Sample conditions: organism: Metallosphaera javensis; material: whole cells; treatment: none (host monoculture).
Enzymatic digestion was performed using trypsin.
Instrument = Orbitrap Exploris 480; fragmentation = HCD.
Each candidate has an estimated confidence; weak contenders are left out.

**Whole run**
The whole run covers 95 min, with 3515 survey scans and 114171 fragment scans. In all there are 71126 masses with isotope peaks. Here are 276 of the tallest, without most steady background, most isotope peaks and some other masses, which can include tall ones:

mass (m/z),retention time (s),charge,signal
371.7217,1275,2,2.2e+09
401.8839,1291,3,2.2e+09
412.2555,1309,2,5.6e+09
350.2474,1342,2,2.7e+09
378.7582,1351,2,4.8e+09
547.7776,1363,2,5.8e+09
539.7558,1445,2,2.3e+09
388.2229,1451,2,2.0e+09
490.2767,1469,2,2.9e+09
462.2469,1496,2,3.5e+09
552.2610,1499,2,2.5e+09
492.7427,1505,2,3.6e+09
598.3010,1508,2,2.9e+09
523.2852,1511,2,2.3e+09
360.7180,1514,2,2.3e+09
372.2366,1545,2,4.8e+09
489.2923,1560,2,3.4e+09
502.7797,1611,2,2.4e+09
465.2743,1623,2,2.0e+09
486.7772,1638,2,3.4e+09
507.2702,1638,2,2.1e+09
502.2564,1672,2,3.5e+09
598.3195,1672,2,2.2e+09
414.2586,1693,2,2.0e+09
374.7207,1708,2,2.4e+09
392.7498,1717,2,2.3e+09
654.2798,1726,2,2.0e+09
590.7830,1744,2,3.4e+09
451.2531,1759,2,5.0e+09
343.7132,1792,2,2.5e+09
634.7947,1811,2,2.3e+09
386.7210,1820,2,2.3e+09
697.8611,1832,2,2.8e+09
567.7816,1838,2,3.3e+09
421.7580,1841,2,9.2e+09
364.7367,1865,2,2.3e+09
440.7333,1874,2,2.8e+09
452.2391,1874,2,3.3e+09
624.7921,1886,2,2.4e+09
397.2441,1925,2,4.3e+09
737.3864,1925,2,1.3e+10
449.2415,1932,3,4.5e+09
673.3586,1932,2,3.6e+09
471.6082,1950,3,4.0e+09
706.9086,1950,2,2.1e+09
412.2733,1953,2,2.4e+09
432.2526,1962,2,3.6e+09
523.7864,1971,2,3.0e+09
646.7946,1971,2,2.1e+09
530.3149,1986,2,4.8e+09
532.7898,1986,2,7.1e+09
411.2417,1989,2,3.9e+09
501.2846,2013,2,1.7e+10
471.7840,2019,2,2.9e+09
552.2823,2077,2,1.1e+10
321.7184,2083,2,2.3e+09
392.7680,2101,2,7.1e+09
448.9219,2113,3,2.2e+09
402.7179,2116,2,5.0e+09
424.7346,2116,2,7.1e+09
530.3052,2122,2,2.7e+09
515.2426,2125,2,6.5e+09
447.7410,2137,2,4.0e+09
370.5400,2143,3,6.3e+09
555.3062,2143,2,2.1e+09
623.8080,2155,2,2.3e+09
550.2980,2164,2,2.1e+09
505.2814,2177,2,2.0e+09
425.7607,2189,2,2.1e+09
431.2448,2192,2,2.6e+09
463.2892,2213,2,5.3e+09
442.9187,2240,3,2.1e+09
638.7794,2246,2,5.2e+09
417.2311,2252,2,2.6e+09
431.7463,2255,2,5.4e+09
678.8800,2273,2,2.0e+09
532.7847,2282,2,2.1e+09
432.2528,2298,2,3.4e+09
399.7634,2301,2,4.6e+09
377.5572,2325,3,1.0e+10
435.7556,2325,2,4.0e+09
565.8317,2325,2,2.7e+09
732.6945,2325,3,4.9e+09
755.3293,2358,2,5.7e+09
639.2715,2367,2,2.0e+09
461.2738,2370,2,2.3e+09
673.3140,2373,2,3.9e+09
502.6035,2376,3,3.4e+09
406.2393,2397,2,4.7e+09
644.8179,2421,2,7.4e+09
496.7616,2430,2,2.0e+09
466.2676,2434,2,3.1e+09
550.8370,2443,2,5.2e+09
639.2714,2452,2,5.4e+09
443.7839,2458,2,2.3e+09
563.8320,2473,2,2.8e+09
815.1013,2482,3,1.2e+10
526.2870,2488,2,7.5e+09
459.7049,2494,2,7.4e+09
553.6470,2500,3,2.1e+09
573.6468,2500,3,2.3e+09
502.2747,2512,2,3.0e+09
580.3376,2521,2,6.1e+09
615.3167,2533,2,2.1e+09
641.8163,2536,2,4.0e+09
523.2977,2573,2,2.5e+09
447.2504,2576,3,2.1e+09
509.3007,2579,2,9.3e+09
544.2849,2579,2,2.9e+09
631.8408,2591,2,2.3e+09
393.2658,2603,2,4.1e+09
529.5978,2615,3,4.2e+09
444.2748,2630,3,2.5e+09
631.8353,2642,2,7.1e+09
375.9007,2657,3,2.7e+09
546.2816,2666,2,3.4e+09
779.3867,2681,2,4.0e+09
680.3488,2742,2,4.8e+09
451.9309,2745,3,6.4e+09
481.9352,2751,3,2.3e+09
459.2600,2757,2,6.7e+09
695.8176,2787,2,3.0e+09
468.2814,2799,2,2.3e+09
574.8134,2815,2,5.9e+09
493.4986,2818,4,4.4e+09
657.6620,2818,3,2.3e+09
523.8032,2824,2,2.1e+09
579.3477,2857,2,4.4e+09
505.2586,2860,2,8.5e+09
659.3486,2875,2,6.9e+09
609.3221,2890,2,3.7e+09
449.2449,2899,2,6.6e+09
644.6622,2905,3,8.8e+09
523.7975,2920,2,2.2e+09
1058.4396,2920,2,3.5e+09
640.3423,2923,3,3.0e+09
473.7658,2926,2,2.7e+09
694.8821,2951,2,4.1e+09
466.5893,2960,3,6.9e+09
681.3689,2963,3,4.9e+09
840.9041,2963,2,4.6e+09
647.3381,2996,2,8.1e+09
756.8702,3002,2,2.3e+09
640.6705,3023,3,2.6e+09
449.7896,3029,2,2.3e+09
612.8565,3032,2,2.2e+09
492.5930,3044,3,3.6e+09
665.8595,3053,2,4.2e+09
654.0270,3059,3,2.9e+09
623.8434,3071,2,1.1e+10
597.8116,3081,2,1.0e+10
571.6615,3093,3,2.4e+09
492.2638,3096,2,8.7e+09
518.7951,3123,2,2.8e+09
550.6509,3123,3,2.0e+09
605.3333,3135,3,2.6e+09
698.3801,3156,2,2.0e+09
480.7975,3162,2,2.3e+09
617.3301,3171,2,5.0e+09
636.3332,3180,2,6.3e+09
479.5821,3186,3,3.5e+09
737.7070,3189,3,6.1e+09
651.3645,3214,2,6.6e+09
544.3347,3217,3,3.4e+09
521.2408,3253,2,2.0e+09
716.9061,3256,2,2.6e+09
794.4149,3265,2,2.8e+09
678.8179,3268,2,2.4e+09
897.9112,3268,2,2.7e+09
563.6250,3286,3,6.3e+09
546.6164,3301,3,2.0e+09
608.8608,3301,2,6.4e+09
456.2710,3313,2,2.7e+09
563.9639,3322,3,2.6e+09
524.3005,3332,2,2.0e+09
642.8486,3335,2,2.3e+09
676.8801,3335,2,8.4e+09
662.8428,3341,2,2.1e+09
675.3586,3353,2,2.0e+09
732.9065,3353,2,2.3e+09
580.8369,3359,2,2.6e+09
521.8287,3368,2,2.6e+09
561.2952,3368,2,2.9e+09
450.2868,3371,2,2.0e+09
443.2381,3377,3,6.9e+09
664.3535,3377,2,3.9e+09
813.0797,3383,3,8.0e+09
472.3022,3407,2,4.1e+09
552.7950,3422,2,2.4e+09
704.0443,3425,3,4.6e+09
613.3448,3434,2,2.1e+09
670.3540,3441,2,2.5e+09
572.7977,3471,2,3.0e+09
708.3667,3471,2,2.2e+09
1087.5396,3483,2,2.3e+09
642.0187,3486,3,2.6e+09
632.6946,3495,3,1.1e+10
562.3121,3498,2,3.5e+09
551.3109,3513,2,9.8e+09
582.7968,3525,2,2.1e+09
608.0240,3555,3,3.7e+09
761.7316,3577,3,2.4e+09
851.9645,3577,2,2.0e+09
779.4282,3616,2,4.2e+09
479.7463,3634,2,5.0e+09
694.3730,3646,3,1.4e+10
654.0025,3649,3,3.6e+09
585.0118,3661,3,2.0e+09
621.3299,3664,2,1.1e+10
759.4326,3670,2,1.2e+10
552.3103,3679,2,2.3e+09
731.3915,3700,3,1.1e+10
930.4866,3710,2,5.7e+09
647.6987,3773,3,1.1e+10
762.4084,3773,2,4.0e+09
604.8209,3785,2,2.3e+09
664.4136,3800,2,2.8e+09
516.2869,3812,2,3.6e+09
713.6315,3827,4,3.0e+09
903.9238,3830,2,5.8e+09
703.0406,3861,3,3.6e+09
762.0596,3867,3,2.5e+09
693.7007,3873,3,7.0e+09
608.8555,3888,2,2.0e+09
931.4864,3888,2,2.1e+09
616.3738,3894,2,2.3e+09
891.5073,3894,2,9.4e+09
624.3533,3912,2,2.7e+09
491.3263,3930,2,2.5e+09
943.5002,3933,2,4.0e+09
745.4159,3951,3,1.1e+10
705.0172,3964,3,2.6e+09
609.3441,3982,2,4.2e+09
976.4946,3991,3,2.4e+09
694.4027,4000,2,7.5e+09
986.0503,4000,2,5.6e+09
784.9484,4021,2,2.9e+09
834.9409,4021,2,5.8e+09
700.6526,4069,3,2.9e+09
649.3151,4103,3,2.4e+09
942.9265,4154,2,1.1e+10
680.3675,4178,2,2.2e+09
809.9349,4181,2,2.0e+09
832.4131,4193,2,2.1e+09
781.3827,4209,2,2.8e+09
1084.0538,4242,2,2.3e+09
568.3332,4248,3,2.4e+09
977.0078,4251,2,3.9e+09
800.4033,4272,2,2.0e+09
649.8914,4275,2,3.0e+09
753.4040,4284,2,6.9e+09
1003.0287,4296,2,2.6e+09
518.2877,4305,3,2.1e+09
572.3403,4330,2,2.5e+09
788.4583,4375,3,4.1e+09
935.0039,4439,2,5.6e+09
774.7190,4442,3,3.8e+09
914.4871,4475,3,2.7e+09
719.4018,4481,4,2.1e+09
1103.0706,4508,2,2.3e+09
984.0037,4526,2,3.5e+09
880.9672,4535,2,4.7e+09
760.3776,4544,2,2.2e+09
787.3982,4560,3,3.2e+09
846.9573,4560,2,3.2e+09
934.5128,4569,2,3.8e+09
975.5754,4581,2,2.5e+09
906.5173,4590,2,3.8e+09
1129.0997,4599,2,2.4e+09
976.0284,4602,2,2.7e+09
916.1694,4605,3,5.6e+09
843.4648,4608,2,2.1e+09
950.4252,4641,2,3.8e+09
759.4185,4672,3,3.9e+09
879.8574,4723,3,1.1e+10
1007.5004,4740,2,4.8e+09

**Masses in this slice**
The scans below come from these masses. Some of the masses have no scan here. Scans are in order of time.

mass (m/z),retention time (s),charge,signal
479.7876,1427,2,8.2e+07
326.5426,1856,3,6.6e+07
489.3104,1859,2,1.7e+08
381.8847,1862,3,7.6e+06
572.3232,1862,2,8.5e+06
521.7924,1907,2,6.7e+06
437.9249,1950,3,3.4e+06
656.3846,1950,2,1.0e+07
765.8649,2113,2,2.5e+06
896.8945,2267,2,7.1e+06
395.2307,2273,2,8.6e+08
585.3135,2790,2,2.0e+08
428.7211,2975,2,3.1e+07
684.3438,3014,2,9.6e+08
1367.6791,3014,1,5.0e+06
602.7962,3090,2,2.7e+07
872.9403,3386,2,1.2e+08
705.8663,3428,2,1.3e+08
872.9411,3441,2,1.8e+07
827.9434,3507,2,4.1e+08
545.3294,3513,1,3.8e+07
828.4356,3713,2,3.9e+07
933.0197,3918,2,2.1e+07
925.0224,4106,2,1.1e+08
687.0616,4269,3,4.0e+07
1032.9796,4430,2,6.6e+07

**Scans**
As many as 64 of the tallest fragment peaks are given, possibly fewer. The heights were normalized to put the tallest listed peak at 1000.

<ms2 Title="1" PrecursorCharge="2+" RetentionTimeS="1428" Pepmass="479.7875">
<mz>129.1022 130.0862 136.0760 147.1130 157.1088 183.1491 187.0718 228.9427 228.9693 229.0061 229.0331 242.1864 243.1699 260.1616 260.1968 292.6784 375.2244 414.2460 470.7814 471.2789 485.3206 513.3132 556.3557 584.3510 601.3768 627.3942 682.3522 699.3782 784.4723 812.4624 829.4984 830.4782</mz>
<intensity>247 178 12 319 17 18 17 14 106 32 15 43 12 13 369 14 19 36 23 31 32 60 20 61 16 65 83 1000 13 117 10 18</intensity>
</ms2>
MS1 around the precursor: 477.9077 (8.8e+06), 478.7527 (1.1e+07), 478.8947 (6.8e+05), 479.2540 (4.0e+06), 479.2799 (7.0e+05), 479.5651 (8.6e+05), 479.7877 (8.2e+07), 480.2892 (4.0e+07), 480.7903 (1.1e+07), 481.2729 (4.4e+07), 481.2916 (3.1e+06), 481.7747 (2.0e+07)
Shortlist:
- RGVTVADLK, 0.99
Peak annotations: y1 (147.1130) | y2 (260.1968) | y3 (375.2244) | b4 (414.2460) | b5 (513.3132) | b6 (584.3510) | b6 2+ (292.6784) | b7 (699.3782) | b8 (812.4624) | y1-H2O (129.1022) | y1-NH3 (130.0862) | y2-H2O (242.1864) | y2-NH3 (243.1699) | b7-NH3 (682.3522) | a5 (485.3206) | a6 (556.3557) | a8 (784.4723) | prec-H2O 2+ (470.7814) | prec-NH3 2+ (471.2789) | AD internal (187.0718)

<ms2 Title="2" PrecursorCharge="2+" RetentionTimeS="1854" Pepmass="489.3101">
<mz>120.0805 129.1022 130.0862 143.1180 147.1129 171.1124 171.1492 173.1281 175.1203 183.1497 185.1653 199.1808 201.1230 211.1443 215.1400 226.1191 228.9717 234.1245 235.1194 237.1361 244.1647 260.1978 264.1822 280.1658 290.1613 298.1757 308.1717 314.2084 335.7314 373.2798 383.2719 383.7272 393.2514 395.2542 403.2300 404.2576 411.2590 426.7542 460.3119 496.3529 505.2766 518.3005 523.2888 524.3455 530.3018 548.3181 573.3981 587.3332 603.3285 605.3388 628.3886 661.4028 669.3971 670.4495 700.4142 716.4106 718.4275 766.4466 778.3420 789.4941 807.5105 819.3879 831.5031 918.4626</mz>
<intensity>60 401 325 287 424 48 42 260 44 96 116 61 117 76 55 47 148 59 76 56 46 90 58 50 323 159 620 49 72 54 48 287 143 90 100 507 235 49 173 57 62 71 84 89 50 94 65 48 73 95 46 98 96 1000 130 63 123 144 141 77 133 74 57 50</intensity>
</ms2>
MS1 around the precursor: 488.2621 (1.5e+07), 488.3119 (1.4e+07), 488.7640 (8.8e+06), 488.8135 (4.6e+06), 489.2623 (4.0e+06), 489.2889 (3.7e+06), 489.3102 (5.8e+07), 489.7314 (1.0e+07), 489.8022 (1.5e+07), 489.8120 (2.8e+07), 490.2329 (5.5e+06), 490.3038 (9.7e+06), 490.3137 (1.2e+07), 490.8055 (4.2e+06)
Shortlist:
- AVHPISLLK, 0.99
Peak annotations: y1 (147.1129) | y2 (260.1978) | y3 (373.2798) | y4 (460.3119) | y5 (573.3981) | y6 (670.4495) | y6 2+ (335.7314) | y7 (807.5105) | y7 2+ (404.2576) | b2 (171.1124) | b3 (308.1717) | b5 (518.3005) | b6 (605.3388) | b7 (718.4275) | b8 (831.5031) | y1-H2O (129.1022) | y1-NH3 (130.0862) | y7-H2O (789.4941) | y7-H2O 2+ (395.2542) | b3-H2O (290.1613) | b6-H2O (587.3332) | b7-H2O (700.4142) | a2 (143.1180) | IS-CO internal (173.1281) | PI-CO internal (183.1497) | IS internal (201.1230) | PI internal (211.1443) | HP internal (235.1194) | VH internal (237.1361) | PIS-H2O internal (280.1658) | PIS internal (298.1757) | ISL internal (314.2084) | PISL internal (411.2590) | PISLL internal (524.3455)

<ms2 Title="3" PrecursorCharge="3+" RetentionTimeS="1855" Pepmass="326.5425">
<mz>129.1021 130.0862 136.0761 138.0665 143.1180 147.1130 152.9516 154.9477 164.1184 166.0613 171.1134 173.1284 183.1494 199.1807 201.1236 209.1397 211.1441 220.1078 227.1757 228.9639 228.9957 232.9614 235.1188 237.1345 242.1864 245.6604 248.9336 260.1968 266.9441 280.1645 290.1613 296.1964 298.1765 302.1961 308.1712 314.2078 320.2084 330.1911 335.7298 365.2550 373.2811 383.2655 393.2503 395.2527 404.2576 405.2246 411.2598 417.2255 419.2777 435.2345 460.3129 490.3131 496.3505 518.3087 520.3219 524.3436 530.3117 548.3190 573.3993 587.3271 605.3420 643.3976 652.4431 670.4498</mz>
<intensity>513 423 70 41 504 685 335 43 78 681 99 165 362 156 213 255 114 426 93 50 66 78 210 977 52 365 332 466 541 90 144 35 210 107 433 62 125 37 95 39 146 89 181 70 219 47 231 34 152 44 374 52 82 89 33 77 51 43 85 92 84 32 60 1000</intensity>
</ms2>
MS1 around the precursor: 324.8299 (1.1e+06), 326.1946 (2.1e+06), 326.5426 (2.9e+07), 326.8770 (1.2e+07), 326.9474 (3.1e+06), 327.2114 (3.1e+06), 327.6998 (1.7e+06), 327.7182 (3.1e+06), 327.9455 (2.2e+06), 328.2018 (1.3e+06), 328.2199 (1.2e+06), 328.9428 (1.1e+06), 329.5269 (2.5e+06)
The same neutral mass as scan 2, in a different charge state and at about the same time. Shared peaks include scan 2's y1, y2, y3, y4, y5, y6, y6 2+ and y7 2+.
Shortlist:
- AVHPISLLK, 0.99
Peak annotations: y1 (147.1130) | y2 (260.1968) | y3 (373.2811) | y4 (460.3129) | y5 (573.3993) | y6 (670.4498) | y6 2+ (335.7298) | y7 2+ (404.2576) | b2 (171.1134) | b3 (308.1712) | b4 (405.2246) | b5 (518.3087) | b6 (605.3420) | y1-H2O (129.1021) | y1-NH3 (130.0862) | y2-H2O (242.1864) | y6-H2O (652.4431) | y7-H2O 2+ (395.2527) | b3-H2O (290.1613) | b6-H2O (587.3271) | a2 (143.1180) | a5 (490.3131) | PIS-H2O internal (280.1645) | ISL-H2O internal (296.1964) | PIS internal (298.1765) | ISL internal (314.2078) | PISL internal (411.2598) | HPIS internal (435.2345) | PISLL internal (524.3436)

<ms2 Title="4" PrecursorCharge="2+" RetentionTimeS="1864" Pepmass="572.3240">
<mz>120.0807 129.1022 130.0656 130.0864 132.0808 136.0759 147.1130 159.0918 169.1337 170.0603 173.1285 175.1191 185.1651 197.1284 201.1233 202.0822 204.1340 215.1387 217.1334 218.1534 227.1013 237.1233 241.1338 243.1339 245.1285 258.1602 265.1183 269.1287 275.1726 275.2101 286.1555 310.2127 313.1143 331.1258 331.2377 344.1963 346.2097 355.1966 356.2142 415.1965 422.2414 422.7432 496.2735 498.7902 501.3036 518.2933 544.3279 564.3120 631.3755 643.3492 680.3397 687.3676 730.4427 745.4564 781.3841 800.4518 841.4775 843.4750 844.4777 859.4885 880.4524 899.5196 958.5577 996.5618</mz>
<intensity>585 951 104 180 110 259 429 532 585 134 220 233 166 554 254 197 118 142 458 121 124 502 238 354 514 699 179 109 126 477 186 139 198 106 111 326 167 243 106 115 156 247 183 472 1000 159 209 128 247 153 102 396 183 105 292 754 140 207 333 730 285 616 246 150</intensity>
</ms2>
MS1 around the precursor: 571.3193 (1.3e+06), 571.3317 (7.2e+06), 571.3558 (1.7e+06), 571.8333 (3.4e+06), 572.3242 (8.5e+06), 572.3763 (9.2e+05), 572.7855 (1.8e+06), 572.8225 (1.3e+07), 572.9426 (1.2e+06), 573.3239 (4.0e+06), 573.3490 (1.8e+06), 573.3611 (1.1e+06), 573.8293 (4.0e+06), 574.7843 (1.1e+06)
Shortlist:
- FPVIADPEKK, 0.99
Peak annotations: y1 (147.1130) | y2 (275.2101) | y4 (501.3036) | y6 (687.3676) | y7 (800.4518) | y8 (899.5196) | y9 2+ (498.7902) | b2 (245.1285) | b3 (344.1963) | b6 (643.3492) | y1-H2O (129.1022) | y1-NH3 (130.0864) | a2 (217.1334) | PVI internal (310.2127) | PEK internal (355.1966) | PVIAD internal (496.2735) | Imm-F (120.0807)

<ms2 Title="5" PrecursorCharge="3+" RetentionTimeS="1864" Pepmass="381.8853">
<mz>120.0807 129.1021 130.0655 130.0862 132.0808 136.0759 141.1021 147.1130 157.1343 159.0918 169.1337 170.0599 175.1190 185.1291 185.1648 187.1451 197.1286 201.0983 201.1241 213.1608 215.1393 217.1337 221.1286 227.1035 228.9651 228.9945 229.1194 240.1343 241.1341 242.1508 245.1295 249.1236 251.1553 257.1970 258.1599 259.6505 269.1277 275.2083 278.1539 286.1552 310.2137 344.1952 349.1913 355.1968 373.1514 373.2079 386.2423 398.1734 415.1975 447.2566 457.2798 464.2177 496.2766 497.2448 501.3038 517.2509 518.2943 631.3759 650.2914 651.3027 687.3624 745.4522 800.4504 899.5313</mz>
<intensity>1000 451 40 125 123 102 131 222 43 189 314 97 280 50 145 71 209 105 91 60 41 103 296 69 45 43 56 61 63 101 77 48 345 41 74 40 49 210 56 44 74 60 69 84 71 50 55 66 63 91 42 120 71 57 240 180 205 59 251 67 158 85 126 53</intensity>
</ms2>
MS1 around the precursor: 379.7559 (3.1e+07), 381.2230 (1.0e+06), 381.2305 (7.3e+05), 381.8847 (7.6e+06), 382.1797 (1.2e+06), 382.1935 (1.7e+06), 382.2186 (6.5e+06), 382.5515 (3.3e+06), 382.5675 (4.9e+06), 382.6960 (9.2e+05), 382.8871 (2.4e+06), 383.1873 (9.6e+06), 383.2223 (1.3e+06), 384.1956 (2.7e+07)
Same neutral mass as scan 4, in a different charge state and at about the same time. Recurring here: scan 4's b2, b3, y1, y2, y4, y6, y7 and y8.
Shortlist:
- FPVIADPEKK, 0.99
Peak annotations: y1 (147.1130) | y2 (275.2083) | y4 (501.3038) | y4 2+ (251.1553) | y6 (687.3624) | y7 (800.4504) | y8 (899.5313) | b2 (245.1295) | b3 (344.1952) | b4 (457.2798) | y1-H2O (129.1021) | y1-NH3 (130.0862) | y2-H2O (257.1970) | y3-H2O (386.2423) | y4-H2O 2+ (242.1508) | a2 (217.1337) | PVI internal (310.2137) | PEK internal (355.1968) | PVIAD internal (496.2766) | Imm-F (120.0807)

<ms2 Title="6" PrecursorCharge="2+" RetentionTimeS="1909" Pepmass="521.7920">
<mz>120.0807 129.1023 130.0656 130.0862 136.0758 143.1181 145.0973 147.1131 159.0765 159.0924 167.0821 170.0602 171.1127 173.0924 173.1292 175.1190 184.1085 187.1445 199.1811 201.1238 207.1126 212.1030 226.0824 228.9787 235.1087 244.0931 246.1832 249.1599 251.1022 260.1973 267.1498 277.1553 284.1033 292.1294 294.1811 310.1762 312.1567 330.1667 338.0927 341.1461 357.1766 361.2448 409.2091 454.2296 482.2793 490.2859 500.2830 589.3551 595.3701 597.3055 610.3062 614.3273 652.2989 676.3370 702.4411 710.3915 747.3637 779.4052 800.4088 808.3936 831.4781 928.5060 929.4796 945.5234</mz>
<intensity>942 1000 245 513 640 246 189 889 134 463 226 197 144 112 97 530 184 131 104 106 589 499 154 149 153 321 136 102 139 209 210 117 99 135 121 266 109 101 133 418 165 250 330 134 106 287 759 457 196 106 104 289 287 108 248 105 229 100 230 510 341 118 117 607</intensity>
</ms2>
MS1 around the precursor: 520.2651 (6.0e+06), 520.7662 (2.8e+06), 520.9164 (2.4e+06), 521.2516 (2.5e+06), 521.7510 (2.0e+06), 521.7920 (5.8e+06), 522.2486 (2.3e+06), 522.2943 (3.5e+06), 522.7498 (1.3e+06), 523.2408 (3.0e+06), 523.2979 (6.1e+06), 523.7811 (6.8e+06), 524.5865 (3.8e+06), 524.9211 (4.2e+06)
Shortlist:
- PNEIVETIK, 0.99
Peak annotations: y1 (147.1131) | y2 (260.1973) | y3 (361.2448) | y4 (490.2859) | y5 (589.3551) | y6 (702.4411) | y7 (831.4781) | y8 (945.5234) | b2 (212.1030) | b3 (341.1461) | b4 (454.2296) | y1-H2O (129.1023) | y1-NH3 (130.0862) | y8-NH3 (928.5060) | a2 (184.1085) | VET-H2O internal (312.1567) | VET internal (330.1667) | NEI internal (357.1766)

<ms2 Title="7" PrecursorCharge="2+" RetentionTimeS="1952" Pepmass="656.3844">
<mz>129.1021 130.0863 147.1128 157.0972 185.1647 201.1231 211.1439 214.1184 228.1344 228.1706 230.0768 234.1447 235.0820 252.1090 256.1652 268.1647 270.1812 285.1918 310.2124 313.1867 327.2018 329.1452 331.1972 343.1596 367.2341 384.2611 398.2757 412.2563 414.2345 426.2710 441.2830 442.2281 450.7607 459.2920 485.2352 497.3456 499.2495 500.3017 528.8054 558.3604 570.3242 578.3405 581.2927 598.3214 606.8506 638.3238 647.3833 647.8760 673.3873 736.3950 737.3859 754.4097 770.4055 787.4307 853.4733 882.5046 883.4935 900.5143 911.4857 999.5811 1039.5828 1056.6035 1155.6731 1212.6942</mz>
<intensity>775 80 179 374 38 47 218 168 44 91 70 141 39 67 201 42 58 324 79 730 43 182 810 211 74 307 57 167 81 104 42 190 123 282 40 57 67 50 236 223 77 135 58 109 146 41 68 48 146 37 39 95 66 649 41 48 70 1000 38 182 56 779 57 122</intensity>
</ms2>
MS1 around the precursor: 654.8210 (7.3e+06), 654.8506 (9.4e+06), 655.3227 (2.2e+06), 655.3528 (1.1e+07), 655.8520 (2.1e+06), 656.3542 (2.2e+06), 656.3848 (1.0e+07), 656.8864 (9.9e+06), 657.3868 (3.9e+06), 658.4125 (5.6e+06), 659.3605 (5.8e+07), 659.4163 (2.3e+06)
Shortlist:
- VGVGVINDVKPSK, 0.99
Peak annotations: y1 (147.1128) | y2 (234.1447) | y3 (331.1972) | y4 (459.2920) | y5 (558.3604) | y6 (673.3873) | y7 (787.4307) | y8 (900.5143) | y8 2+ (450.7607) | y9 (999.5811) | y10 (1056.6035) | y10 2+ (528.8054) | y11 (1155.6731) | y11 2+ (578.3405) | y12 (1212.6942) | y12 2+ (606.8506) | b2 (157.0972) | b3 (256.1652) | b4 (313.1867) | b5 (412.2563) | b8 (754.4097) | b9 (853.4733) | y1-NH3 (130.0863) | y4-H2O (441.2830) | y7-NH3 (770.4055) | y8-H2O (882.5046) | y8-NH3 (883.4935) | y10-NH3 (1039.5828) | b8-H2O (736.3950) | b8-NH3 (737.3859) | a2 (129.1021) | a3 (228.1706) | a4 (285.1918) | a5 (384.2611) | prec-H2O 2+ (647.3833) | prec-NH3 2+ (647.8760) | GVG internal (214.1184) | IN internal (228.1344) | ND internal (230.0768) | GVI internal (270.1812) | VIN internal (327.2018) | NDV internal (329.1452) | IND internal (343.1596) | VIND internal (442.2281)

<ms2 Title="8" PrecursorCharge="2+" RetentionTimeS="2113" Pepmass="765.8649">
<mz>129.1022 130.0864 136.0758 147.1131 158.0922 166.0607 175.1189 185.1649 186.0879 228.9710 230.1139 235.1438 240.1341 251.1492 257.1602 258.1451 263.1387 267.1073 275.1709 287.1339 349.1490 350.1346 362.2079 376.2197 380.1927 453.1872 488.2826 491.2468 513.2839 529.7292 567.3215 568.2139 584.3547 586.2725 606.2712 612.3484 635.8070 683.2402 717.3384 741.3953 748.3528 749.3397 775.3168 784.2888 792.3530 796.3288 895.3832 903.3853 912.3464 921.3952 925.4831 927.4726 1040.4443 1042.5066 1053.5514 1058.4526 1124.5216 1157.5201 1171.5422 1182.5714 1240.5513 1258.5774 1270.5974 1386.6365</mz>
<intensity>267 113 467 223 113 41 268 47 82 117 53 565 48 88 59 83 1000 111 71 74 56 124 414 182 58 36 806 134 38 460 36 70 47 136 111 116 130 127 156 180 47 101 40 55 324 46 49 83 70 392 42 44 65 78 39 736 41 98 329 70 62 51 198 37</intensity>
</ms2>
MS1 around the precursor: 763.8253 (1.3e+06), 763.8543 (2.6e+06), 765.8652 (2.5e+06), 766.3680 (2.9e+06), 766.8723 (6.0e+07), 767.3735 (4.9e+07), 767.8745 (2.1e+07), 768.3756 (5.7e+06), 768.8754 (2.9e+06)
Shortlist:
- NAYEQMINEYKK, 0.90
Peak annotations: y1 (147.1131) | y4 (567.3215) | y7 (925.4831) | y8 (1053.5514) | y9 (1182.5714) | b2 (186.0879) | b3 (349.1490) | y1-H2O (129.1022) | y1-NH3 (130.0864) | a2 (158.0922) | Imm-Y (136.0758)

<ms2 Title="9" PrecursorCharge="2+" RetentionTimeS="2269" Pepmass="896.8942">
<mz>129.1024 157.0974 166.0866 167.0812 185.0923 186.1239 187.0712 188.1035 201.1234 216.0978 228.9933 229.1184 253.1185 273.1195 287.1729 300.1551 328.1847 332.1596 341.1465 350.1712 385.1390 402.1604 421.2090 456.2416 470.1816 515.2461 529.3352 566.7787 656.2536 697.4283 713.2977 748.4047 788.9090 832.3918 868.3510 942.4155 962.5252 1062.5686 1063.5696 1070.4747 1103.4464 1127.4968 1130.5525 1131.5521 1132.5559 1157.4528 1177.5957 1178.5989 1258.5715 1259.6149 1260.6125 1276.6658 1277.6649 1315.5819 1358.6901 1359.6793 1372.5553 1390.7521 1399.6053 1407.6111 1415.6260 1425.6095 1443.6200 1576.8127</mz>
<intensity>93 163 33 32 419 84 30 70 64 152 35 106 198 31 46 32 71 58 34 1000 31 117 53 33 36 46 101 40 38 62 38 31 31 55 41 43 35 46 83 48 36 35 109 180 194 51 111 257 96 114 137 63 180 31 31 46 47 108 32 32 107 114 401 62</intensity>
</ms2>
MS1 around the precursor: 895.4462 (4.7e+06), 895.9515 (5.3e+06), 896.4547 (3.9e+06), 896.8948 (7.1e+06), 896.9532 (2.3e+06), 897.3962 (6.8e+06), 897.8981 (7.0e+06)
Shortlist:
- GKTPGGEEGEGAGMGGAPSF, 0.99
Peak annotations: y1 (166.0866) | y2 (253.1185) | y3 (350.1712) | y4 (421.2090) | b2 (186.1239) | b3 (287.1729) | b10 (942.4155) | b12 (1070.4747) | b13 (1127.4968) | b17 (1443.6200) | y3-H2O (332.1596) | b17-H2O (1425.6095) | a17 (1415.6260) | PGGE internal (341.1465)

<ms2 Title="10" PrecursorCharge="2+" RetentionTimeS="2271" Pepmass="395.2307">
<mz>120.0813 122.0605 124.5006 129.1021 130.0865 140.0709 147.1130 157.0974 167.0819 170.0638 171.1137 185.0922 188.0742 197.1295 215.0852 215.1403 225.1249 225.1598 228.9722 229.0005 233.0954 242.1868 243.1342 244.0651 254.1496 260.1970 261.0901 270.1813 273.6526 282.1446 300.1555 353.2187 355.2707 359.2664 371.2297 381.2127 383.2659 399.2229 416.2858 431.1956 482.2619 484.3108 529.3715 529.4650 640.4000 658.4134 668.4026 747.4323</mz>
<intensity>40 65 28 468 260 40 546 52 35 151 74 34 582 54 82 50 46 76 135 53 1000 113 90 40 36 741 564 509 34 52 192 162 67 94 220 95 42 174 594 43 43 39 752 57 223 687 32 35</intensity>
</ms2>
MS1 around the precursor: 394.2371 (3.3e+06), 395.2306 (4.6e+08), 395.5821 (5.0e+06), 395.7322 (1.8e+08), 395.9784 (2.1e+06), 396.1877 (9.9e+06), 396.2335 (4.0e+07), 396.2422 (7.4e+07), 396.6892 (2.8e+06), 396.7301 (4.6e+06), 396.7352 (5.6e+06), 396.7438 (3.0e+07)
Shortlist:
- MEIGVLK, 0.99
Peak annotations: y1 (147.1130) | y2 (260.1970) | y3 (359.2664) | y4 (416.2858) | y5 (529.3715) | y6 (658.4134) | b2 (261.0901) | b4 (431.1956) | y1-H2O (129.1021) | y1-NH3 (130.0865) | y2-H2O (242.1868) | y6-H2O (640.4000) | a2 (233.0954) | GV internal (157.0974) | IG internal (171.1137) | EI-CO internal (215.1403) | EI-H2O internal (225.1249) | EI internal (243.1342) | IGV internal (270.1813) | EIG-H2O internal (282.1446) | EIG internal (300.1555) | IGVL internal (383.2659) | EIGV internal (399.2229)

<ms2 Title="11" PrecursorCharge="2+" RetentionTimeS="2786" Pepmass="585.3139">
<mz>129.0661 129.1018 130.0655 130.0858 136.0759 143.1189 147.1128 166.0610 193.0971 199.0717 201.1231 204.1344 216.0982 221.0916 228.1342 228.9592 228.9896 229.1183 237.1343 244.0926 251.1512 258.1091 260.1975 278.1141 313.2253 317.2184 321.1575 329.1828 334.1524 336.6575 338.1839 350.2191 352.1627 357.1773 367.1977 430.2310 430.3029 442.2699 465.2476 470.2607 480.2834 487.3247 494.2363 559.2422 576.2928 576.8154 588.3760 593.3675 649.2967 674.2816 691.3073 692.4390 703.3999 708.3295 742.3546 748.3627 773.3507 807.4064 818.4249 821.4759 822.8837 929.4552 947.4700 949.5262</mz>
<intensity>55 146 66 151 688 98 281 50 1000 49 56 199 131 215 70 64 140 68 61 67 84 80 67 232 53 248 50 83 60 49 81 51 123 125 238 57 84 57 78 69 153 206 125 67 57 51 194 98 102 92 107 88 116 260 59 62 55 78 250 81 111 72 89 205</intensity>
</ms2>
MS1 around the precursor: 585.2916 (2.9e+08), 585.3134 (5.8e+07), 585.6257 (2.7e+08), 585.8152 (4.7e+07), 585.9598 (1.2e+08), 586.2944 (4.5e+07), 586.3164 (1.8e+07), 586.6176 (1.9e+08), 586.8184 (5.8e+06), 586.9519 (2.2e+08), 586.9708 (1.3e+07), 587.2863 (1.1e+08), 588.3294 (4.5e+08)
Shortlist:
- GYGAEVILYGK, 0.99
Peak annotations: y1 (147.1128) | y2 (204.1344) | y3 (367.1977) | y4 (480.2834) | y5 (593.3675) | y6 (692.4390) | y7 (821.4759) | y9 (949.5262) | b2 (221.0916) | b3 (278.1141) | y1-H2O (129.1018) | y1-NH3 (130.0858) | a2 (193.0971) | GA internal (129.0661) | EV-CO internal (201.1231) | EV internal (229.1183) | GAE internal (258.1091) | Imm-Y (136.0759)
Apparently also in the isolation window: NELHVDVEDDTGIGIK [z=3] - b2 (244.0926) | y2 (260.1975) | y3 (317.2184) | b3 (357.1773) | y4 (430.3029) | y5 (487.3247) | b4 (494.2363) | y6 (588.3760) | y7 (703.3999) | b6 (708.3295) | y8 (818.4249) | y9 (947.4700)

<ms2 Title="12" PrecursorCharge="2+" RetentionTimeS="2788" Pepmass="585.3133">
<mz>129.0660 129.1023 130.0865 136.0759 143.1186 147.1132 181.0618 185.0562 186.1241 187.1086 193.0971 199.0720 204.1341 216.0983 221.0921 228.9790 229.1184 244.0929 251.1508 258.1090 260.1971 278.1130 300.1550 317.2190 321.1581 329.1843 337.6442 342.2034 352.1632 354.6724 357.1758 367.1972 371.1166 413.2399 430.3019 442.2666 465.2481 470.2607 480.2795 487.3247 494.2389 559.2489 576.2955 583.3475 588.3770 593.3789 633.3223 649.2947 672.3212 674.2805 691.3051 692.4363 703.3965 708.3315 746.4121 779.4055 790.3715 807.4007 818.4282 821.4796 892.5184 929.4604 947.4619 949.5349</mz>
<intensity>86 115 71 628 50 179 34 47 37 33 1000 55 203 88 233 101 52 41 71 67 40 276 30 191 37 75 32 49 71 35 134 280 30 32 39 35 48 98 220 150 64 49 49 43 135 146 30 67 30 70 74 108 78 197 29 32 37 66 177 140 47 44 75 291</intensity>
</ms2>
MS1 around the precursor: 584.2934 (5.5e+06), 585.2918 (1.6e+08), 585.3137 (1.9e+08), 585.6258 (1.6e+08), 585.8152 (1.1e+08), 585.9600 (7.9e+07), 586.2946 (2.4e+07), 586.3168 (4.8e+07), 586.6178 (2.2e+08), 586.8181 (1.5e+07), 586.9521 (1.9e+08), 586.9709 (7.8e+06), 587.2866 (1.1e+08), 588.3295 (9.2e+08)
The same precursor as scan 11 and at about the same time. Recurring here: that scan's b3, y1, y2, y3, y4, y6, y7 and y9.
Shortlist:
- GYGAEVILYGK, 0.99
Peak annotations: y1 (147.1132) | y2 (204.1341) | y3 (367.1972) | y4 (480.2795) | y6 (692.4363) | y7 (821.4796) | y8 (892.5184) | y9 (949.5349) | b2 (221.0921) | b3 (278.1130) | y1-H2O (129.1023) | y1-NH3 (130.0865) | y2-H2O (186.1241) | y2-NH3 (187.1086) | b6-H2O (559.2489) | a2 (193.0971) | GA internal (129.0660) | EV internal (229.1184) | GAE internal (258.1090) | AEV internal (300.1550) | EVI internal (342.2034) | AEVI internal (413.2399) | Imm-Y (136.0759)
Apparently also in the isolation window: NELHVDVEDDTGIGIK [z=3] - b2 (244.0929) | y2 (260.1971) | y3 (317.2190) | b3 (357.1758) | y4 (430.3019) | y5 (487.3247) | b4 (494.2389) | y7 (703.3965) | b6 (708.3315) | b7 (807.4007) | y8 (818.4282) | y9 (947.4619)

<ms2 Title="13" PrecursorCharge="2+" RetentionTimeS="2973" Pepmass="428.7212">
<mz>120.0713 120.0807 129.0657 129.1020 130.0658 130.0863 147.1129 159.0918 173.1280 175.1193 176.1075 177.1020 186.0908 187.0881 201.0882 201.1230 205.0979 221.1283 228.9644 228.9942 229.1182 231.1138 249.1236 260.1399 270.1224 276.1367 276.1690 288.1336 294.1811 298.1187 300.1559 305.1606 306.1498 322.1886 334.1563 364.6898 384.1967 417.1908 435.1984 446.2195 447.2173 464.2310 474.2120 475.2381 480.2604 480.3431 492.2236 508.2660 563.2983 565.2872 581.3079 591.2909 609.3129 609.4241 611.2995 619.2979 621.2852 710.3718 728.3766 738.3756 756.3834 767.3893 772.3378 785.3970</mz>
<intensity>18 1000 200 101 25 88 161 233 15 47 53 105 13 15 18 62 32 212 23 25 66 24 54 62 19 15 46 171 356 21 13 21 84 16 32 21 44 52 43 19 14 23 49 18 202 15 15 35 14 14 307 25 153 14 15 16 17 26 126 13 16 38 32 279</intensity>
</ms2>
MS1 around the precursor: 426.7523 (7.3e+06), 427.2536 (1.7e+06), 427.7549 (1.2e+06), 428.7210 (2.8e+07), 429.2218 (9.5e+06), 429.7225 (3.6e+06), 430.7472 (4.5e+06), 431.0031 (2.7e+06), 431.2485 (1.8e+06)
Shortlist:
- AGFTWFK, 0.99
Peak annotations: y1 (147.1129) | y2 (294.1811) | y3 (480.2604) | y4 (581.3079) | y5 (728.3766) | y5 2+ (364.6898) | y6 (785.3970) | b2 (129.0657) | b3 (276.1367) | y1-H2O (129.1020) | y1-NH3 (130.0863) | y2-H2O (276.1690) | y4-H2O (563.2983) | y5-H2O (710.3718) | y6-H2O (767.3893) | y6-H2O 2+ (384.1967) | GF-CO internal (177.1020) | GF internal (205.0979) | FT-CO internal (221.1283) | FT-H2O internal (231.1138) | FT internal (249.1236) | TW-CO internal (260.1399) | TW-H2O internal (270.1224) | TW internal (288.1336) | WF internal (334.1563) | GFTW internal (492.2236) | Imm-F (120.0807) | Imm-W (159.0918)

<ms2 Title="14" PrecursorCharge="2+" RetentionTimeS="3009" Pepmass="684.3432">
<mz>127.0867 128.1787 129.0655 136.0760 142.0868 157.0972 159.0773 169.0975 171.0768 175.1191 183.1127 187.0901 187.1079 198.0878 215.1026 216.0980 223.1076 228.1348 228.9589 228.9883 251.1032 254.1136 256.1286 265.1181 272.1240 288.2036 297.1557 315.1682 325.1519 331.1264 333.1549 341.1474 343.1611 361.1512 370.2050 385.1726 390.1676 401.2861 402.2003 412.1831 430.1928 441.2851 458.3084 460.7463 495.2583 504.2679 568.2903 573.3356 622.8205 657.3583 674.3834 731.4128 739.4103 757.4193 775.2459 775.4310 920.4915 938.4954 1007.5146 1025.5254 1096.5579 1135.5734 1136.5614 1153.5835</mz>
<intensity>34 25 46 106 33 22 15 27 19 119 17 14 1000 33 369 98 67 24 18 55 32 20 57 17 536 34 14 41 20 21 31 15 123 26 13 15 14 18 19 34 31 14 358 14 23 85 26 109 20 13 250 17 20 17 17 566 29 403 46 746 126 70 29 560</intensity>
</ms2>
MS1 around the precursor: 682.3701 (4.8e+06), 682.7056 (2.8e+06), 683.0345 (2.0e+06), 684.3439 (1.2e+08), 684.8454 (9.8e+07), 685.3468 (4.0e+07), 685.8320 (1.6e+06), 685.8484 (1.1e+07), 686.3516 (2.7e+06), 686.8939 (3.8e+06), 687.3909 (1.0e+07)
Shortlist:
- DVGASYTTDGLLR, 0.99
Peak annotations: y1 (175.1191) | y2 (288.2036) | y3 (401.2861) | y4 (458.3084) | y5 (573.3356) | y6 (674.3834) | y7 (775.4310) | y8 (938.4954) | y9 (1025.5254) | y10 (1096.5579) | y11 (1153.5835) | b2 (215.1026) | b3 (272.1240) | b4 (343.1611) | b5 (430.1928) | y4-NH3 (441.2851) | y6-NH3 (657.3583) | y7-H2O (757.4193) | y8-H2O (920.4915) | y8-H2O 2+ (460.7463) | y9-H2O (1007.5146) | y11-H2O (1135.5734) | y11-NH3 (1136.5614) | y11-H2O 2+ (568.2903) | b3-H2O (254.1136) | b4-H2O (325.1519) | b5-H2O (412.1831) | a2 (187.1079) | a4 (315.1682) | a5 (402.2003) | GA internal (129.0655) | VG internal (157.0972) | AS internal (159.0773) | GAS-H2O internal (198.0878) | GAS internal (216.0980) | SY-CO internal (223.1076) | VGA internal (228.1348) | SY internal (251.1032) | YT internal (265.1181) | Imm-Y (136.0760)

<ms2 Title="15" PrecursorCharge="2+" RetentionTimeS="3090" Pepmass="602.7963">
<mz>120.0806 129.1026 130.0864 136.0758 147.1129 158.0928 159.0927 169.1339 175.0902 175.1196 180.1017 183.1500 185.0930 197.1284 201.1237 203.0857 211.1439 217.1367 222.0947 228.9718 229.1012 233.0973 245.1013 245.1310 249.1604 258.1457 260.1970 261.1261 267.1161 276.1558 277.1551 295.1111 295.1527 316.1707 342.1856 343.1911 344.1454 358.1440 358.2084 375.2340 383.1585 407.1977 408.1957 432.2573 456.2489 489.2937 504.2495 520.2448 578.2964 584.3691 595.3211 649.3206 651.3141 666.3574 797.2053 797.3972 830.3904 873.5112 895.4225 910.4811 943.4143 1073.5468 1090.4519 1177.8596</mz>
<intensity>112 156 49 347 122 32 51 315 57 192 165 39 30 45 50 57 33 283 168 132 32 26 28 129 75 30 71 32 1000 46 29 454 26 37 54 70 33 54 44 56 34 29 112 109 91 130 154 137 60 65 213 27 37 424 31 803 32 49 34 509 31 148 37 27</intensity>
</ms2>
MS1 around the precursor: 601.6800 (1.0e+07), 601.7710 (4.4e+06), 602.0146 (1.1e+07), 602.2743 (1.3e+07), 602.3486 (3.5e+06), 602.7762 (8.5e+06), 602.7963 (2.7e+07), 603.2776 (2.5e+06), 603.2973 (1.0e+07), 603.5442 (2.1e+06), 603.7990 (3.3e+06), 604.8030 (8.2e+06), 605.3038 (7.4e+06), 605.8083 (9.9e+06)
Shortlist:
- MYIMAYGSLR, 0.99
Peak annotations: y1 (175.1196) | y3 (375.2340) | y4 (432.2573) | y5 (595.3211) | y6 (666.3574) | y7 (797.3972) | y8 (910.4811) | y9 (1073.5468) | b2 (295.1111) | b3 (408.1957) | y1-NH3 (158.0928) | y3-NH3 (358.2084) | y5-NH3 (578.2964) | a2 (267.1161) | MA-CO internal (175.0902) | SL internal (201.1237) | MA internal (203.0857) | IM-CO internal (217.1367) | IM internal (245.1310) | YI-CO internal (249.1604) | GSL internal (258.1457) | YI internal (277.1551) | IMA internal (316.1707) | Imm-Y (136.0758)

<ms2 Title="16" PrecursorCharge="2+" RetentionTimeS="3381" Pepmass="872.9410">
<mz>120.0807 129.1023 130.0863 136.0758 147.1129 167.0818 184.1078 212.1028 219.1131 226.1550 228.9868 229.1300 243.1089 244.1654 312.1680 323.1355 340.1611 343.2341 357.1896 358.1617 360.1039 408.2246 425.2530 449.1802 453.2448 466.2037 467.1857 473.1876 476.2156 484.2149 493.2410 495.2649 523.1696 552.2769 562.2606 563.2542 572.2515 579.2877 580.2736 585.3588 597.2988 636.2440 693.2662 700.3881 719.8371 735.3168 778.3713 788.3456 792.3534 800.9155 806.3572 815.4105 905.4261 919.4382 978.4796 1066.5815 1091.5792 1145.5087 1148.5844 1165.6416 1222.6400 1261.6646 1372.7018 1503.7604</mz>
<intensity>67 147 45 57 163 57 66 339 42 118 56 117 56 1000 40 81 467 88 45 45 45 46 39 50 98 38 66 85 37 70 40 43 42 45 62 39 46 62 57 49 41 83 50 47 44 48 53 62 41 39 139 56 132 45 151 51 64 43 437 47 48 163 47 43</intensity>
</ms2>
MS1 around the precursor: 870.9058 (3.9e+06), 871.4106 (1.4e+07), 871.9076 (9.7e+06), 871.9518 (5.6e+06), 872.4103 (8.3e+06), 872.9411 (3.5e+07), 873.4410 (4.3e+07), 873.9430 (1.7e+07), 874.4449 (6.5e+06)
Shortlist:
- GSPNQLGLYDDE[Methyl]VVPK, 0.80
- GSPNQLGLYDD[Methyl]EVVPK, 0.05
Positional isomers that this scan does not fully resolve.
Peak annotations, assuming the first: y1 (147.1129) | y2 (244.1654) | y3 (343.2341) | y5 (585.3588) | y6 (700.3881) | y7 (815.4105) | y8 (978.4796) | y10 (1148.5844) | y11 (1261.6646) | y13 (1503.7604) | y14 2+ (800.9155) | b5 (484.2149) | b6 (597.2988) | y1-H2O (129.1023) | y1-NH3 (130.0863) | y2-H2O (226.1550) | y12-NH3 (1372.7018) | b5-H2O (466.2037) | b5-NH3 (467.1857) | b6-H2O (579.2877) | b6-NH3 (580.2736) | PN-CO internal (184.1078) | PN internal (212.1028) | NQ internal (243.1089) | PNQ internal (340.1611) | DE[Methyl]V internal (358.1617) | PNQL internal (453.2448) | DDE[Methyl]V internal (473.1876) | Imm-Y (136.0758)

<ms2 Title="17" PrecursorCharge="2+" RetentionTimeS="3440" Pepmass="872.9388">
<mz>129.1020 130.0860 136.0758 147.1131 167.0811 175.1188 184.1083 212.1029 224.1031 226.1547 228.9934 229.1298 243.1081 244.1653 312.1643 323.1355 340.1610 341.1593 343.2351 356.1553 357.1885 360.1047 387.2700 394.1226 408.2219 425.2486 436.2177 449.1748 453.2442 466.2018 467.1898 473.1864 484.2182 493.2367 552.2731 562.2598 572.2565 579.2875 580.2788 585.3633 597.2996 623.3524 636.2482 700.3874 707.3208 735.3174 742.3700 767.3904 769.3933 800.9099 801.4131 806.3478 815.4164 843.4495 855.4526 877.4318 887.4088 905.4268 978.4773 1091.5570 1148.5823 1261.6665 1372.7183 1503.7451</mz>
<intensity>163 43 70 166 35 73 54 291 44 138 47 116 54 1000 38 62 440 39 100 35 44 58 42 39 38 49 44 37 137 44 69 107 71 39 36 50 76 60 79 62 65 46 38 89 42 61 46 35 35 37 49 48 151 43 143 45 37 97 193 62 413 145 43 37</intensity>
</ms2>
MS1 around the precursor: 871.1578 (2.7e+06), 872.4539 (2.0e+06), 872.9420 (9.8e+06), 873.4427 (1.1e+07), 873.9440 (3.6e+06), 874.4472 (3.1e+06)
Shortlist:
- GSPNQLGLYDDE[Methyl]VVPK, 0.80
- GSPNQLGLYDD[Methyl]EVVPK, 0.10
Positional isomers that this scan does not fully resolve.
Peak annotations, assuming the first: y1 (147.1131) | y2 (244.1653) | y3 (343.2351) | y5 (585.3633) | y6 (700.3874) | y7 (815.4164) | y8 (978.4773) | y9 (1091.5570) | y10 (1148.5823) | y11 (1261.6665) | y13 (1503.7451) | y14 2+ (800.9099) | b4 (356.1553) | b5 (484.2182) | b6 (597.2996) | b8 (767.3904) | y1-H2O (129.1020) | y1-NH3 (130.0860) | y2-H2O (226.1547) | y12-NH3 (1372.7183) | b3-H2O (224.1031) | b5-H2O (466.2018) | b5-NH3 (467.1898) | b6-H2O (579.2875) | b6-NH3 (580.2788) | PN-CO internal (184.1083) | PN internal (212.1029) | NQ internal (243.1081) | PNQ internal (340.1610) | YDD internal (394.1226) | PNQL internal (453.2442) | DDE[Methyl]V internal (473.1864) | PNQLGL internal (623.3524) | Imm-Y (136.0758) | y14 2+ isotope (801.4131)

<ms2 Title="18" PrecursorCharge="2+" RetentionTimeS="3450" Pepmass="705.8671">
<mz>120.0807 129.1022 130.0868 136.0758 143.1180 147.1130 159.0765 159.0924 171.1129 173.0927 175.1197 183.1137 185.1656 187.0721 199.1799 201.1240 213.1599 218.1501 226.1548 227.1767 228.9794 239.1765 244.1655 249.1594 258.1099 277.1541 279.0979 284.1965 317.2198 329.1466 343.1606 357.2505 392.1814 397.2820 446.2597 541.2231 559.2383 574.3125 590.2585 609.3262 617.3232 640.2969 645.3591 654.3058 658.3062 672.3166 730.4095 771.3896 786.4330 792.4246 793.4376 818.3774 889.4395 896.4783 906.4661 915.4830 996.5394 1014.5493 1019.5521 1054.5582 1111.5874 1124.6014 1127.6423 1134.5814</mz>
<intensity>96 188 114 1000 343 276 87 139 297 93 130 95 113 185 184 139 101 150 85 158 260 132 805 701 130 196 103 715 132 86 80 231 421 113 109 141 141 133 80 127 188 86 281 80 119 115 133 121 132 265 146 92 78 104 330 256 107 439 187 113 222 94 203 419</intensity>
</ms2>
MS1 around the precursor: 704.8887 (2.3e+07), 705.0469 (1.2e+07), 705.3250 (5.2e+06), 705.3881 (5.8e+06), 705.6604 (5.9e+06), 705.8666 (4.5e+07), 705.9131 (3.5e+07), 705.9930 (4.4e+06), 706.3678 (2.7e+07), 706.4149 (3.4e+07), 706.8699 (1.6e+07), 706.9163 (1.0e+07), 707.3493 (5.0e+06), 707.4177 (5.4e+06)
Shortlist:
- LYDLNFAQEVAK, 0.99
Peak annotations: y1 (147.1130) | y2 (218.1501) | y3 (317.2198) | y4 (446.2597) | y5 (574.3125) | y6 (645.3591) | y7 (792.4246) | y8 (906.4661) | y9 (1019.5521) | y10 (1134.5814) | b2 (277.1541) | b3 (392.1814) | y1-H2O (129.1022) | y1-NH3 (130.0868) | y2-NH3 (201.1240) | y8-NH3 (889.4395) | a2 (249.1594) | AQE internal (329.1466) | DLN internal (343.1606) | Imm-F (120.0807) | Imm-Y (136.0758)

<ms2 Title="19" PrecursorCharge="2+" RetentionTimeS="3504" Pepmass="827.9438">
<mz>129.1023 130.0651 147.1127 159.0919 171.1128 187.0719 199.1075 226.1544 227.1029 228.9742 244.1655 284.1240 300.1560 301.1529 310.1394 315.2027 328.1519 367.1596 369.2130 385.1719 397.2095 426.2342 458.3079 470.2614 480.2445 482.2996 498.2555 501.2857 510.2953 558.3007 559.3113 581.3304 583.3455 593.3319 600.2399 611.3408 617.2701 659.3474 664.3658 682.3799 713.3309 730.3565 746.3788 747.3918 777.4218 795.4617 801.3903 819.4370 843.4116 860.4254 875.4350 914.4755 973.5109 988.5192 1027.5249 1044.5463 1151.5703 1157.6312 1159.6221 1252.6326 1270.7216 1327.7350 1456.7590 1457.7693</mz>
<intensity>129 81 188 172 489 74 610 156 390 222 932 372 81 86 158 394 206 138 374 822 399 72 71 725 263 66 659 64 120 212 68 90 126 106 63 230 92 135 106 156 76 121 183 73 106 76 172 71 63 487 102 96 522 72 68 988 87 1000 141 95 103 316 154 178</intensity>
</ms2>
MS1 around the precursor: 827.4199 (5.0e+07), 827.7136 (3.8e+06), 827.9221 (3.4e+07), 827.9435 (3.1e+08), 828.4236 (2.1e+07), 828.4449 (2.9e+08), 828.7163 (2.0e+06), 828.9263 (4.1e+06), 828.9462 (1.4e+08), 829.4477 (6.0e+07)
Shortlist:
- TPEGIIAINSTGWAPK, 0.99
Peak annotations: y1 (147.1127) | y2 (244.1655) | y3 (315.2027) | y4 (501.2857) | y5 (558.3007) | y6 (659.3474) | y7 (746.3788) | y8 (860.4254) | y9 (973.5109) | y10 (1044.5463) | y11 (1157.6312) | y12 (1270.7216) | y13 (1327.7350) | y13 2+ (664.3658) | y15 2+ (777.4218) | b2 (199.1075) | b3 (328.1519) | b4 (385.1719) | b5 (498.2555) | b6 (611.3408) | b7 (682.3799) | b8 (795.4617) | y1-H2O (129.1023) | y2-H2O (226.1544) | y10-NH3 (1027.5249) | b3-H2O (310.1394) | b4-H2O (367.1596) | b5-H2O (480.2445) | b6-H2O (593.3319) | a2 (171.1128) | a3 (300.1560) | a5 (470.2614) | a6 (583.3455) | prec-NH3 2+ (819.4370) | EG internal (187.0719) | PE internal (227.1029) | PEG internal (284.1240) | PEGI internal (397.2095) | PEGII internal (510.2953) | PEGIIA internal (581.3304) | Imm-W (159.0919)

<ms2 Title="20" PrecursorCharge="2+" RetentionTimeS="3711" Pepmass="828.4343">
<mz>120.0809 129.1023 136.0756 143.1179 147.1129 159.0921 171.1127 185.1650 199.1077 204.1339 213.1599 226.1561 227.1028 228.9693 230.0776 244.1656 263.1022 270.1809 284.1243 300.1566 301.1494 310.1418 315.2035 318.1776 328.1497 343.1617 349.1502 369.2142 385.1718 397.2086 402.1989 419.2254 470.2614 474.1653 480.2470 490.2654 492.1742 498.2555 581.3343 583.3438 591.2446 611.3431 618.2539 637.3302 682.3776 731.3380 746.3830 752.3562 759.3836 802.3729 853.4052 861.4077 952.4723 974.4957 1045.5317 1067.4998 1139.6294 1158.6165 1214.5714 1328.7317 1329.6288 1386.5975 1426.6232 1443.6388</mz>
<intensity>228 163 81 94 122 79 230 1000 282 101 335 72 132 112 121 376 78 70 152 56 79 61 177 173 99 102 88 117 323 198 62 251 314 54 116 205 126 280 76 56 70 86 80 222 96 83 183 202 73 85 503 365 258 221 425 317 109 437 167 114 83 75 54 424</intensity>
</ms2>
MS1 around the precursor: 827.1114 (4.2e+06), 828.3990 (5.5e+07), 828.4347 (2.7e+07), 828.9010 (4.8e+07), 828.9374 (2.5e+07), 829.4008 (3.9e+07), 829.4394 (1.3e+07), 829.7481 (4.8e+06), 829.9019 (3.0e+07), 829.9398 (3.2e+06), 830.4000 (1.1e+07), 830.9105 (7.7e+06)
Compared with scan 19, this peptide measures about 0.98 Da heavier. Recurring here: scan 19's b4, b5, b6, b7, y1, y2, y3 and y7. Moved by the same mass: scan 19's y8 to 861.4077, y9 to 974.4957, y10 to 1045.5317, y11 to 1158.6165, y13 to 1328.7317.
Shortlist:
- TPEGIIAIN[Deamidated]STGWAPK, 0.99
Peak annotations: y1 (147.1129) | y2 (244.1656) | y3 (315.2035) | y7 (746.3830) | y8 (861.4077) | y9 (974.4957) | y10 (1045.5317) | y11 (1158.6165) | y13 (1328.7317) | b2 (199.1077) | b3 (328.1497) | b4 (385.1718) | b5 (498.2555) | b6 (611.3431) | b7 (682.3776) | y1-H2O (129.1023) | y2-H2O (226.1561) | b3-H2O (310.1418) | b5-H2O (480.2470) | a2 (171.1127) | a3 (300.1566) | a5 (470.2614) | a6 (583.3438) | PEG internal (284.1243) | PEGI internal (397.2086) | Imm-W (159.0921)

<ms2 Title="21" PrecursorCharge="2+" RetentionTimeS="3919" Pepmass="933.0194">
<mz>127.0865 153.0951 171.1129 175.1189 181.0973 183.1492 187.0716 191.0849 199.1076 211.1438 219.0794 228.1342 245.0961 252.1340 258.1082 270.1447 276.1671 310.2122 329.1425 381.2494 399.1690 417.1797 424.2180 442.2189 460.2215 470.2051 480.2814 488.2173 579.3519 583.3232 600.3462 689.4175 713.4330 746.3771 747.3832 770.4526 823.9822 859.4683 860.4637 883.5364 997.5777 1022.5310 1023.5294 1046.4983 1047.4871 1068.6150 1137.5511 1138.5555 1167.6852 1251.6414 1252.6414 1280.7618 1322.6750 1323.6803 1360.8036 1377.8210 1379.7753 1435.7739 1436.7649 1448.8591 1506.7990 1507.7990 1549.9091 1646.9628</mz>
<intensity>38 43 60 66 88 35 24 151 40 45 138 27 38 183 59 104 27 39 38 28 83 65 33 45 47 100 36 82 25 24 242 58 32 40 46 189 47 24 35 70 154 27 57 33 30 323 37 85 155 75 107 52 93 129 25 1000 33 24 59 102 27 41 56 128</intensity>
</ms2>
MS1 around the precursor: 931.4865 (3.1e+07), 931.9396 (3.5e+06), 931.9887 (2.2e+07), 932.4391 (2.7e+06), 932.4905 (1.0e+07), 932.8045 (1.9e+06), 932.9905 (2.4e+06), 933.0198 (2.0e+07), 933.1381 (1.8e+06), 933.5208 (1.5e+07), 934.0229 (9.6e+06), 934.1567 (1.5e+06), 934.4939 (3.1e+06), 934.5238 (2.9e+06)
Shortlist:
- M[Oxidation]APTAPLVANLGLPQVTR, 0.99
Peak annotations: y1 (175.1189) | y2 (276.1671) | y5 (600.3462) | y6 (713.4330) | y7 (770.4526) | y8 (883.5364) | y9 (997.5777) | y10 (1068.6150) | y11 (1167.6852) | y12 (1280.7618) | y13 (1377.8210) | y13 2+ (689.4175) | y14 (1448.8591) | y15 (1549.9091) | y16 (1646.9628) | y16 2+ (823.9822) | b2 (219.0794) | b4 (417.1797) | b5 (488.2173) | y5-NH3 (583.3232) | y13-NH3 (1360.8036) | b3-CH4SO (252.1340) | b4-H2O (399.1690) | b5-CH4SO (424.2180) | b5-H2O (470.2051) | a2 (191.0849) | a5 (460.2215) | PT-H2O internal (181.0973) | PL-CO internal (183.1492) | PT internal (199.1076) | PL internal (211.1438) | APT internal (270.1447) | PLV internal (310.2122) | APLV internal (381.2494) | PTAPL internal (480.2814) | PTAPLV internal (579.3519)
Apparently also in the isolation window: VAGEALALDYLSVEQQR [z=2] - b2 (171.1129) | b3 (228.1342) | y6 (746.3771) | y7 (859.4683) | y8 (1022.5310) | y9 (1137.5511)

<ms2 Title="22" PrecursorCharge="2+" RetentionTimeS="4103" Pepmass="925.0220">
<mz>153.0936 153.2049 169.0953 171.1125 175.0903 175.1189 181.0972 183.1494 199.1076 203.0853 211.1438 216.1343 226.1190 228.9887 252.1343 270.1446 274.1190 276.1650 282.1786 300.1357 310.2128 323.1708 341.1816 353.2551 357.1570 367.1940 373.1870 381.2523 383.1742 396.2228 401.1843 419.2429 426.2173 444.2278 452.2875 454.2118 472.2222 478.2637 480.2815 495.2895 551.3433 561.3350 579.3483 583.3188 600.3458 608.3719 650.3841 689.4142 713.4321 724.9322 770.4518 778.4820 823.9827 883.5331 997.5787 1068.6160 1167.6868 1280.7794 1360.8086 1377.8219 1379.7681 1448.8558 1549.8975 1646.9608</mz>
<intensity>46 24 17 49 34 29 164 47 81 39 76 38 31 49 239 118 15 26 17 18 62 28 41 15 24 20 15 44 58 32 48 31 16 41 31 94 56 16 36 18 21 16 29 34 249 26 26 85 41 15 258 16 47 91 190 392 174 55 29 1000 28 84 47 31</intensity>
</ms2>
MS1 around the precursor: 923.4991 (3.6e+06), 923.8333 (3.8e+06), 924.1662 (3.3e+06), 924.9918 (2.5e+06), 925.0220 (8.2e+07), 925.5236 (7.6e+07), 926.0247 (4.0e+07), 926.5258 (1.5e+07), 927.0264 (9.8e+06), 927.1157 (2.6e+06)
Compared with scan 21, this peptide measures about 15.99 Da lighter. The peaks in common include scan 21's y11, y12, y13, y13 2+, y14, y15, y16 and y16 2+. Moved by the same mass: scan 21's b2 to 203.0853, b4 to 401.1843, b5 to 472.2222.
Shortlist:
- MAPTAPLVANLGLPQVTR, 0.99
Peak annotations: y1 (175.1189) | y2 (276.1650) | y5 (600.3458) | y6 (713.4321) | y7 (770.4518) | y8 (883.5331) | y9 (997.5787) | y10 (1068.6160) | y11 (1167.6868) | y12 (1280.7794) | y13 (1377.8219) | y13 2+ (689.4142) | y14 (1448.8558) | y14 2+ (724.9322) | y15 (1549.8975) | y16 (1646.9608) | y16 2+ (823.9827) | b2 (203.0853) | b3 (300.1357) | b4 (401.1843) | b5 (472.2222) | y5-NH3 (583.3188) | b4-H2O (383.1742) | b5-H2O (454.2118) | a2 (175.0903) | a5 (444.2278) | AP internal (169.0953) | VA internal (171.1125) | PT-H2O internal (181.0972) | PL-CO internal (183.1494) | PT internal (199.1076) | PL internal (211.1438) | PQ internal (226.1190) | APT-H2O internal (252.1343) | APT internal (270.1446) | APL internal (282.1786) | PLV internal (310.2128) | APTA internal (341.1816) | APLV internal (381.2523) | GLPQ internal (396.2228) | PTAPL internal (480.2815) | PLVAN internal (495.2895) | PTAPLV internal (579.3483) | PLVANL internal (608.3719)

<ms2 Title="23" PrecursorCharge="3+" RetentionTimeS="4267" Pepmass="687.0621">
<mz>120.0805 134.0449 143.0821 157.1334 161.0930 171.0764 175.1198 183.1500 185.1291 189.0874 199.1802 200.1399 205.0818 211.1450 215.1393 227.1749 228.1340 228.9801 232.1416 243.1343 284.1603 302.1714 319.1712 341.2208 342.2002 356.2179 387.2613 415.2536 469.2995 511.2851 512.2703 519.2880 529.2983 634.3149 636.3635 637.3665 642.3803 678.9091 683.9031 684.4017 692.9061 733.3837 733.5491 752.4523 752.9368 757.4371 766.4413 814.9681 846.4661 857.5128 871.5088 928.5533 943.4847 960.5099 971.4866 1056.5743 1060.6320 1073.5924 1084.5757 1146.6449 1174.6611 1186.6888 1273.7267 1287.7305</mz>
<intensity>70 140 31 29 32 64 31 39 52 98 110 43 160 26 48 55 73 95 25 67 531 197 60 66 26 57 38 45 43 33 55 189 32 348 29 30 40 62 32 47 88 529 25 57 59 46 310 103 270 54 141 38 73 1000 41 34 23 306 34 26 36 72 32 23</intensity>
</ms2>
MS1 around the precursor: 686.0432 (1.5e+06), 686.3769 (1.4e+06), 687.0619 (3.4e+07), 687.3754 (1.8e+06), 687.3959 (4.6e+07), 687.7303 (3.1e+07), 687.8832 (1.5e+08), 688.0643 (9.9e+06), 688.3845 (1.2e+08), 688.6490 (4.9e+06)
Shortlist:
- ELILVAQHRPNLFPILAD, 0.99
Peak annotations: y1 (134.0449) | y2 (205.0818) | b2 (243.1343) | b3 (356.2179) | b4 (469.2995) | b9 (1060.6320) | b11 2+ (636.3635) | b12 2+ (692.9061) | b13 2+ (766.4413) | b14 2+ (814.9681) | b15 2+ (871.5088) | b12-H2O 2+ (683.9031) | b13-H2O 2+ (757.4371) | a2 (215.1393) | Imm-F (120.0805) | b12-H2O 2+ isotope (684.4017)

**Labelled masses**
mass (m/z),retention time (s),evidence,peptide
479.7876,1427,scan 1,RGVTVADLK
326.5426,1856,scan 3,AVHPISLLK
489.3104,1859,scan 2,AVHPISLLK
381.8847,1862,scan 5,FPVIADPEKK
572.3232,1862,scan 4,FPVIADPEKK
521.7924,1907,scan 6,PNEIVETIK
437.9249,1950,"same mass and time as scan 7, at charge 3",VGVGVINDVKPSK
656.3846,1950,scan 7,VGVGVINDVKPSK
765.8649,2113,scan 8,NAYEQMINEYKK
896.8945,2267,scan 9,GKTPGGEEGEGAGMGGAPSF
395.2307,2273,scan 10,MEIGVLK
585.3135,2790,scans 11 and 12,GYGAEVILYGK
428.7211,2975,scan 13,AGFTWFK
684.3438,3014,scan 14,DVGASYTTDGLLR
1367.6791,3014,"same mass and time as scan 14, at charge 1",DVGASYTTDGLLR
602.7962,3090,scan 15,MYIMAYGSLR
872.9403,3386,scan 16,GSPNQLGLYDDE[Methyl]VVPK (site uncertain)
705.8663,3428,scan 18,LYDLNFAQEVAK
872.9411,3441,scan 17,GSPNQLGLYDDE[Methyl]VVPK (site uncertain)
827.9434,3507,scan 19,TPEGIIAINSTGWAPK
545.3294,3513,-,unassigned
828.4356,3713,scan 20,TPEGIIAIN[Deamidated]STGWAPK
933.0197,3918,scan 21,M[Oxidation]APTAPLVANLGLPQVTR
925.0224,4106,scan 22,MAPTAPLVANLGLPQVTR
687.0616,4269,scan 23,ELILVAQHRPNLFPILAD
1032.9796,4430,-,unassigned